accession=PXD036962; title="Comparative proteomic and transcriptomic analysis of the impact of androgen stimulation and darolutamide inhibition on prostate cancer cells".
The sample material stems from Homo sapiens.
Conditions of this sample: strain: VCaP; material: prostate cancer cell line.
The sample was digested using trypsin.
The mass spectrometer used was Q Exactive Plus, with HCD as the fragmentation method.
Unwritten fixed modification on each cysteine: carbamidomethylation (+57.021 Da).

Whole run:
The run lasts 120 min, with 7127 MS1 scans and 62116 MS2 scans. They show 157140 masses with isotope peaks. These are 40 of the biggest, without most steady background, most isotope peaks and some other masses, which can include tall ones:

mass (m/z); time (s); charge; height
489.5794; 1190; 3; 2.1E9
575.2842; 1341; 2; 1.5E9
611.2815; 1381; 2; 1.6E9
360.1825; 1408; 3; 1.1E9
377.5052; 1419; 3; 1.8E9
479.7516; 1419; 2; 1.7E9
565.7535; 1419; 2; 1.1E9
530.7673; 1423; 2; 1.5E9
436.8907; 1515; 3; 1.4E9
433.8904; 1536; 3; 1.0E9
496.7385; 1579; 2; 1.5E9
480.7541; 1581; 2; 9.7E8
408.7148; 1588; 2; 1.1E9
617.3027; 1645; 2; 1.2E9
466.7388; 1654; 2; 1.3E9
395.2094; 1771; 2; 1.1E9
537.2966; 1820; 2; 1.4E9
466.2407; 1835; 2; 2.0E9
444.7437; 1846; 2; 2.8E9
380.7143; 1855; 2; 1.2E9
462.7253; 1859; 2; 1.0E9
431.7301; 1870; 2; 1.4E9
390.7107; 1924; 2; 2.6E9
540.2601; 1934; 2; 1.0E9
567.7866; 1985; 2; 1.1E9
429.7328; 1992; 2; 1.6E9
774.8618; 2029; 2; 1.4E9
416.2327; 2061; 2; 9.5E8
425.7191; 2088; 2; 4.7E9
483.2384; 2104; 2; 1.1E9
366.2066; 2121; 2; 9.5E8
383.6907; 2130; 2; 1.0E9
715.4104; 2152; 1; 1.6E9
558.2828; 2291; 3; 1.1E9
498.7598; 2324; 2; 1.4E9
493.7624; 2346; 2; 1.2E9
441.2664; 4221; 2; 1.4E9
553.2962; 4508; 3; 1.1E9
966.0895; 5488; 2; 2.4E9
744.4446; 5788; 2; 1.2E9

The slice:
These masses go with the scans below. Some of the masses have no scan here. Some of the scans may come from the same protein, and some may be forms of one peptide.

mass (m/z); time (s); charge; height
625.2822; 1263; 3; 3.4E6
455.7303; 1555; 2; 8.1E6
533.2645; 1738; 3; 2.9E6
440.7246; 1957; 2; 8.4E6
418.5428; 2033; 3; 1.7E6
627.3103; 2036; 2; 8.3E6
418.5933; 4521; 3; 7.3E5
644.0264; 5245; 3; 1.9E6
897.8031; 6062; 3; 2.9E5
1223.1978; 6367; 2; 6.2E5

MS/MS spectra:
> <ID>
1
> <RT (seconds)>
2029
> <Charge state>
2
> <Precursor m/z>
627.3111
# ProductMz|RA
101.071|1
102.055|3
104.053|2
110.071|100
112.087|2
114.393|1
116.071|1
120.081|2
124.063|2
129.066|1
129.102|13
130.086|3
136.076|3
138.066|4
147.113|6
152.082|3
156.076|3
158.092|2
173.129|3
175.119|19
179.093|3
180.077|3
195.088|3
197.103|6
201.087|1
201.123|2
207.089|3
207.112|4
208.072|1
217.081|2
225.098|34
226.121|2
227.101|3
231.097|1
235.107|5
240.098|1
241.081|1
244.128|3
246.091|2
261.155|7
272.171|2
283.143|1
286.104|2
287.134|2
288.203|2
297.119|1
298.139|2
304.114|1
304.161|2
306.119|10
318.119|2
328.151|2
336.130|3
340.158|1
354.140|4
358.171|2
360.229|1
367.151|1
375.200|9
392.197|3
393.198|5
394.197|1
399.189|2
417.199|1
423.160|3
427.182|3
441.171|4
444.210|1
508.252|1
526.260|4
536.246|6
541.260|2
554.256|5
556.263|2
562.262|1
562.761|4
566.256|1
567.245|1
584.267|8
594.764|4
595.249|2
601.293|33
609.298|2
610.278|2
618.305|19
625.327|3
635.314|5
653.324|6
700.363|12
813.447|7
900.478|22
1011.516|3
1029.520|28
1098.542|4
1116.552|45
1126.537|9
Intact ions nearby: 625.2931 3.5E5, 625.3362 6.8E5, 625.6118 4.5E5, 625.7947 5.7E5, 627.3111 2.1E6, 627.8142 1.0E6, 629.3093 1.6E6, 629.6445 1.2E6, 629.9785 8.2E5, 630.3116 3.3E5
Best hit: HSESLVPEAER
Certainty: 0.99
Protein: Glucosaminyl-phosphatidylinositol-acyltransferase PIGW (PIGW, Q7Z7B1)
Fragment annotation: 175.119 is y1, 304.161 is y2, 375.200 is y3, 601.293 is y5, 700.363 is y6, 813.447 is y7, 900.478 is y8, 1029.520 is y9, 1116.552 is y10, 225.098 is b2, 354.140 is b3, 441.171 is b4, 554.256 is b5, 653.324 is b6, 158.092 is y1-NH3, 287.134 is y2-NH3, 358.171 is y3-NH3, 584.267 is y5-NH3, 1011.516 is y9-H2O, 1098.542 is y10-H2O, 207.089 is b2-H2O, 336.130 is b3-H2O, 423.160 is b4-H2O, 536.246 is b5-H2O, 635.314 is b6-H2O, 197.103 is a2, 526.260 is a5, 625.327 is a6, 618.305 is p-H2O++, 173.129 is internal SL-CO, 201.087 is internal EA, 201.123 is internal SL, 217.081 is internal SE, 227.101 is internal PE, 286.104 is internal SES-H2O, 298.139 is internal PEA, 304.114 is internal SES, 417.199 is internal SESL, 427.182 is internal PEAE, 102.055 is imm E, 110.071 is imm H, 112.087 is imm R-NH3

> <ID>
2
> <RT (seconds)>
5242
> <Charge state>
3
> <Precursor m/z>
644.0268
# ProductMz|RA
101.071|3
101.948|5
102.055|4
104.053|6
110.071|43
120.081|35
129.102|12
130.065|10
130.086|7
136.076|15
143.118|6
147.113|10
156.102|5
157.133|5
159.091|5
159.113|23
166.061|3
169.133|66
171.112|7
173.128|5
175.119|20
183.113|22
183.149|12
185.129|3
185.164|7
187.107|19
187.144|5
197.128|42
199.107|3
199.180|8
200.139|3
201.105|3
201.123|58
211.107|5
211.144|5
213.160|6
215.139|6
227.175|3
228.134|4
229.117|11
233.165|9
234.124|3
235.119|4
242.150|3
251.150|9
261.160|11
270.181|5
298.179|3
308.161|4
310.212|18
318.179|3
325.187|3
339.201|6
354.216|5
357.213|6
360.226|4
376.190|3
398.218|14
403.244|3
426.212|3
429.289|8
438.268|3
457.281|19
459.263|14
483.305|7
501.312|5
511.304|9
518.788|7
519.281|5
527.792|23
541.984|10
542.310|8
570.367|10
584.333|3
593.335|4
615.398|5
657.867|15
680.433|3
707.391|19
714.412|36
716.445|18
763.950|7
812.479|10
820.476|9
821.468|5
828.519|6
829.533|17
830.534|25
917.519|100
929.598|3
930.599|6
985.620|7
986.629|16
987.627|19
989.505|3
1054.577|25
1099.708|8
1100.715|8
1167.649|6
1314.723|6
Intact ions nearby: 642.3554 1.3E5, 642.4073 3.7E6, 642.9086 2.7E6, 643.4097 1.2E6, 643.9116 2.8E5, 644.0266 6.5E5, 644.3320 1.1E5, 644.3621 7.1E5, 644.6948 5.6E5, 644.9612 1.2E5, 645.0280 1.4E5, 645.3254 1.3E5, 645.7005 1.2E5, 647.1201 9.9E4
Best hit: unassigned

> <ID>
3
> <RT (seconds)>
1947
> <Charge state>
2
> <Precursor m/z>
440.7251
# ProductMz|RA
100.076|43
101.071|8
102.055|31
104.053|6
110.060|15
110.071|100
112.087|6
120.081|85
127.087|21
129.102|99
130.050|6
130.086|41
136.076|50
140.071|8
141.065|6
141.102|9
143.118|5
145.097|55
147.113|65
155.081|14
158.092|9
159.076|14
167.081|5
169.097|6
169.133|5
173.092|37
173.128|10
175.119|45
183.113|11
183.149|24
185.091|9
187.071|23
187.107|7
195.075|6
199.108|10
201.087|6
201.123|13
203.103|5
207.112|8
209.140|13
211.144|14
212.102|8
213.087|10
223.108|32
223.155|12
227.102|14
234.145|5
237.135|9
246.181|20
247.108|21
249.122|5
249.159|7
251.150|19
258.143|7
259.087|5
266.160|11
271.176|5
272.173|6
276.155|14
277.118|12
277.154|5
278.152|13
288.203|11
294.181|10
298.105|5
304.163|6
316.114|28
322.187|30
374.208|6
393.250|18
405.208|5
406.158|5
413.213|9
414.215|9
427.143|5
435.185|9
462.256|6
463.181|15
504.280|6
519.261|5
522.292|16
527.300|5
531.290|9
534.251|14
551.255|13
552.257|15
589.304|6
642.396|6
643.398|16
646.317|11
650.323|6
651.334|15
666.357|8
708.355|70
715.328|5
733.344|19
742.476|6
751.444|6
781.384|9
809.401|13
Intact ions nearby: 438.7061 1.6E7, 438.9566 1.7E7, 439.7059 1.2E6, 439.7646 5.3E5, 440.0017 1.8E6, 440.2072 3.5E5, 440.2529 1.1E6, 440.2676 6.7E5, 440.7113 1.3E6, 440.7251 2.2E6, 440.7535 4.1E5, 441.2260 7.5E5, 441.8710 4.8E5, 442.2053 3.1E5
Best hit: ATGEEFVK
Certainty: 0.99
Protein: Epithelial splicing regulatory protein 2 (ESRP2, Q9H6T0)
Fragment annotation: 147.113 is y1, 246.181 is y2, 393.250 is y3, 522.292 is y4, 651.334 is y5, 708.355 is y6, 809.401 is y7, 405.208 is y7++, 173.092 is b2, 129.102 is y1-H2O, 130.086 is y1-NH3, 504.280 is y4-H2O, 155.081 is b2-H2O, 212.102 is b3-H2O, 145.097 is a2, 298.105 is internal GEE-H2O, 316.114 is internal GEE, 406.158 is internal EEF, 463.181 is internal GEEF, 102.055 is imm E, 120.081 is imm F

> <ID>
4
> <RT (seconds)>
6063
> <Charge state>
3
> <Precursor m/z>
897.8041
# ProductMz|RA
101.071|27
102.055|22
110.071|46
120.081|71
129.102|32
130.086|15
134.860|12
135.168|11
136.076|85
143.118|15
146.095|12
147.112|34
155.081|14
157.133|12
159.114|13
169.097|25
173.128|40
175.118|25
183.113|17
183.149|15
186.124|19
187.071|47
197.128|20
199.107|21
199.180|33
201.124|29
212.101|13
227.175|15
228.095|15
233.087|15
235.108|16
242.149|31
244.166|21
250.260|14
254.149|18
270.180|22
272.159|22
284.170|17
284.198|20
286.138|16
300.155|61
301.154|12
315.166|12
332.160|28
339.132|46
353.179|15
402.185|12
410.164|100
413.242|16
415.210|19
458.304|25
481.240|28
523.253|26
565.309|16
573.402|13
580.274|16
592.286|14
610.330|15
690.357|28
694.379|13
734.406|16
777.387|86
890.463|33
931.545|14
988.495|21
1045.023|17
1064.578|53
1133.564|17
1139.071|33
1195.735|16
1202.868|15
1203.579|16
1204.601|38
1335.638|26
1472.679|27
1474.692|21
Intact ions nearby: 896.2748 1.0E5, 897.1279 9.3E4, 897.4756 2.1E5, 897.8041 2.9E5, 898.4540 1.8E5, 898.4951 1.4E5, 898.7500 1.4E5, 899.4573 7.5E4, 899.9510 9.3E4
Best hit: EGIISTLGYVAIHMAGVQTGLYMHK as its M+2 isotope
Certainty: 0.90
Protein: Glucosaminyl-phosphatidylinositol-acyltransferase PIGW (PIGW, Q7Z7B1)
Fragment annotation: 147.112 is y1, 284.170 is y2, 415.210 is y3, 1133.564 is y10, 1204.601 is y11, 1335.638 is y12, 1472.679 is y13, 988.495 is y18++, 1045.023 is y19++, 1139.071 is y21++, 187.071 is b2, 300.155 is b3, 413.242 is b4, 129.102 is y1-H2O, 130.086 is y1-NH3, 102.055 is a1, 272.159 is a3, 101.071 is imm Q, 110.071 is imm H, 136.076 is imm Y

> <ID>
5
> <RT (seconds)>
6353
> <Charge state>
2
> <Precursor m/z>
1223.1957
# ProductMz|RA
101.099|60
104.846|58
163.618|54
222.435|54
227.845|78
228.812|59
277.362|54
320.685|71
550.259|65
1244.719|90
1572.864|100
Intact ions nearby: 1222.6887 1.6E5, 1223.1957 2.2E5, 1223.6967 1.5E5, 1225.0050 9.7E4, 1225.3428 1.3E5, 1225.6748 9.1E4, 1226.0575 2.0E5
Best hit: unidentified

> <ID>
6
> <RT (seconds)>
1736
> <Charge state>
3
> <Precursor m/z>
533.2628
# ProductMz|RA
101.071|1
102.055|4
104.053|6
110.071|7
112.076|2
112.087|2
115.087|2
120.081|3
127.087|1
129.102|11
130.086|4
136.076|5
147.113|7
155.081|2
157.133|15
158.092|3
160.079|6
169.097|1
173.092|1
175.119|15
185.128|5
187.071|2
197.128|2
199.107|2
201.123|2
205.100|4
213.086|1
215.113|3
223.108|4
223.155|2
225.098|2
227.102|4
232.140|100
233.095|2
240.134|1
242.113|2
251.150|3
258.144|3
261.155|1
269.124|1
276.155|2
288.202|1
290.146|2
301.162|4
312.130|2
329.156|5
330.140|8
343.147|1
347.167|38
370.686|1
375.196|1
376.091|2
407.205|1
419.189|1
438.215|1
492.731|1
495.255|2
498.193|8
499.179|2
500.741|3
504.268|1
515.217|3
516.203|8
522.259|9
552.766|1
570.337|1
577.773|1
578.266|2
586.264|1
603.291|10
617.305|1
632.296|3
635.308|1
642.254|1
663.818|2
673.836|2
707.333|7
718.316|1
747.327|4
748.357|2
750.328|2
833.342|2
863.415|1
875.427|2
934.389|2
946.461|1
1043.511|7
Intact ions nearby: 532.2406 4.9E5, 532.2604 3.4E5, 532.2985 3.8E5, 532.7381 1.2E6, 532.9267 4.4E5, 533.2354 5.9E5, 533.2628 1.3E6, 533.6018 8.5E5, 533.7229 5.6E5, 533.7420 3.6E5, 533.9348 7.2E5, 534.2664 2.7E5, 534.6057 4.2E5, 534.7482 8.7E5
Best hit: ALSGPEPAKDNVEDR
Certainty: 0.90
Protein: AF4/FMR2 family member 1 (AFF1, P51825)
Fragment annotation: 175.119 is y1, 290.146 is y2, 419.189 is y3, 632.296 is y5, 747.327 is y6, 875.427 is y7, 438.215 is y7++, 946.461 is y8, 1043.511 is y9, 522.259 is y9++, 635.308 is y11++, 663.818 is y12++, 707.333 is y13++, 185.128 is b2, 158.092 is y1-NH3, 577.773 is y10-H2O++, 578.266 is y10-NH3++, 157.133 is a2, 240.134 is internal LSG-H2O, 242.113 is internal SGP, 258.144 is internal LSG, 102.055 is imm E, 112.087 is imm R-NH3

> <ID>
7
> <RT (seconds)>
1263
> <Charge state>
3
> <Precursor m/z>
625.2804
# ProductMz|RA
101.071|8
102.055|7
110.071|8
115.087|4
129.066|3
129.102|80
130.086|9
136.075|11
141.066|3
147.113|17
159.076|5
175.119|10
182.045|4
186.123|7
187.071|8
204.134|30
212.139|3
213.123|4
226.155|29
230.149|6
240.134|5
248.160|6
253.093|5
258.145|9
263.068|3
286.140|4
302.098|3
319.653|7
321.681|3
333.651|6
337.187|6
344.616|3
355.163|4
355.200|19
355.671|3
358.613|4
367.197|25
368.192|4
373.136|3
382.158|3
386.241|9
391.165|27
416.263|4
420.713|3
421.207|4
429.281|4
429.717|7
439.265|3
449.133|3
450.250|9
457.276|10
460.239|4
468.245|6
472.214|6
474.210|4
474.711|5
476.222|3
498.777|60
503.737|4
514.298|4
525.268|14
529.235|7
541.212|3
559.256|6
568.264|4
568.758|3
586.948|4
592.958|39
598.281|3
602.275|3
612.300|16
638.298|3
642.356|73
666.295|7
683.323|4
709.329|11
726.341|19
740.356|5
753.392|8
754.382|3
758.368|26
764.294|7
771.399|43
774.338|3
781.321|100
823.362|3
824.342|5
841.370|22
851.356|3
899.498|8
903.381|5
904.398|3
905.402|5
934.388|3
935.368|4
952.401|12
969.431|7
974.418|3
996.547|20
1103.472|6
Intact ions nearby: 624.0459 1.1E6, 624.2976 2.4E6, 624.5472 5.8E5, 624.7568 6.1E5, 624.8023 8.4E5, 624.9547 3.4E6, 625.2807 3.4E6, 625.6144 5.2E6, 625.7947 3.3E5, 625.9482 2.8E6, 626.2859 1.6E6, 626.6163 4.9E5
Best hit: KTGVAGEDM(ox)QDNSGTYGK
Certainty: 0.99
Protein: Protein kinase C delta type (PRKCD, Q05655)
Fragment annotation: 147.113 is y1, 204.134 is y2, 367.197 is y3, 468.245 is y4, 525.268 is y5, 612.300 is y6, 726.341 is y7, 841.370 is y8, 969.431 is y9, 230.149 is b2, 386.241 is b4, 457.276 is b5, 514.298 is b6, 758.368 is b8, 905.402 is b9, 129.102 is y1-H2O, 130.086 is y1-NH3, 186.123 is y2-H2O, 355.163 is y7-NH3++, 823.362 is y8-H2O, 824.342 is y8-NH3, 952.401 is y9-NH3, 212.139 is b2-H2O, 213.123 is b2-NH3, 439.265 is b5-H2O, 740.356 is b8-H2O, 429.281 is a5, 240.134 is internal TGV-H2O, 258.145 is internal TGV, 302.098 is internal GED, 373.136 is internal AGED, 449.133 is internal GEDM(ox), 101.071 is imm Q, 102.055 is imm E, 136.075 is imm Y

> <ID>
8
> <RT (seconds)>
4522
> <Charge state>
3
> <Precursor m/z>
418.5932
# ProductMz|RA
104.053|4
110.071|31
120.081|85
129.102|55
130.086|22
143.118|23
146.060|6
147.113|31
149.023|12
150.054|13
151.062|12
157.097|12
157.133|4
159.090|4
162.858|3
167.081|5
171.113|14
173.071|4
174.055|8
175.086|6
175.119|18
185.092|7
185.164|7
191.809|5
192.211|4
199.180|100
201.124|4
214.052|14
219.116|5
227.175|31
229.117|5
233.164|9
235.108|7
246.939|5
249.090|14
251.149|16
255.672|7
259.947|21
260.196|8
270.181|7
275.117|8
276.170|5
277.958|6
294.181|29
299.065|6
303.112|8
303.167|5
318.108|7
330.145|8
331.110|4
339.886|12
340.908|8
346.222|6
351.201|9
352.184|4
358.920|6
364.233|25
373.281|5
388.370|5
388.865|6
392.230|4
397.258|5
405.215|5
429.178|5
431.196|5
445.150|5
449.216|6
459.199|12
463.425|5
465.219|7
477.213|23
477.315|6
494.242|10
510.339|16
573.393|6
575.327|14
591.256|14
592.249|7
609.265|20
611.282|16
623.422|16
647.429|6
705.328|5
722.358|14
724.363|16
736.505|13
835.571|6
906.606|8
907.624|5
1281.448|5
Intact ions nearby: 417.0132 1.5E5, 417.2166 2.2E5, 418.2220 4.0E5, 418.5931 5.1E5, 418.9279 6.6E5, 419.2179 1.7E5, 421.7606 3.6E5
Best hit: TM(ox)VAVILHLLK
Certainty: 0.99
Protein: Epithelial splicing regulatory protein 2 (ESRP2, Q9H6T0)
Fragment annotation: 147.113 is y1, 260.196 is y2, 373.281 is y3, 510.339 is y4, 255.672 is y4++, 623.422 is y5, 736.505 is y6, 835.571 is y7, 906.606 is y8, 249.090 is b2, 129.102 is y1-H2O, 130.086 is y1-NH3, 185.092 is b2-CH4SO, 330.145 is b3-H2O, 397.258 is p-CH4SO+++, 104.053 is imm M, 110.071 is imm H

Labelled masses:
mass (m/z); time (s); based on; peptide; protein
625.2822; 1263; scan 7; KTGVAGEDM(ox)QDNSGTYGK; PRKCD
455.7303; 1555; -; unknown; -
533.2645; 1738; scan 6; ALSGPEPAKDNVEDR; AFF1
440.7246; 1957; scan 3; ATGEEFVK; ESRP2
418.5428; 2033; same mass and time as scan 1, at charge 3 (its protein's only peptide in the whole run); HSESLVPEAER; PIGW (rests on one peptide)
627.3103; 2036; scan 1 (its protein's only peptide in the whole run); HSESLVPEAER; PIGW (rests on one peptide)
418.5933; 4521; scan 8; TM(ox)VAVILHLLK; ESRP2
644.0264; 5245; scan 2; unknown; -
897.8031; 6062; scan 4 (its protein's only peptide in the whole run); EGIISTLGYVAIHMAGVQTGLYMHK as its M+2 isotope; PIGW (rests on one peptide)
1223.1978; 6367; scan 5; unknown; -

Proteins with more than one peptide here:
- Scans 1 and 4: 2 peptides of Glucosaminyl-phosphatidylinositol-acyltransferase PIGW (PIGW, Q7Z7B1). These scans cover residues 304-328 and 423-433 of its 504 residues.
- Scans 3 and 8: 2 peptides of Epithelial splicing regulatory protein 2 (ESRP2, Q9H6T0). These scans cover residues 205-215 and 332-339 of its 727 residues.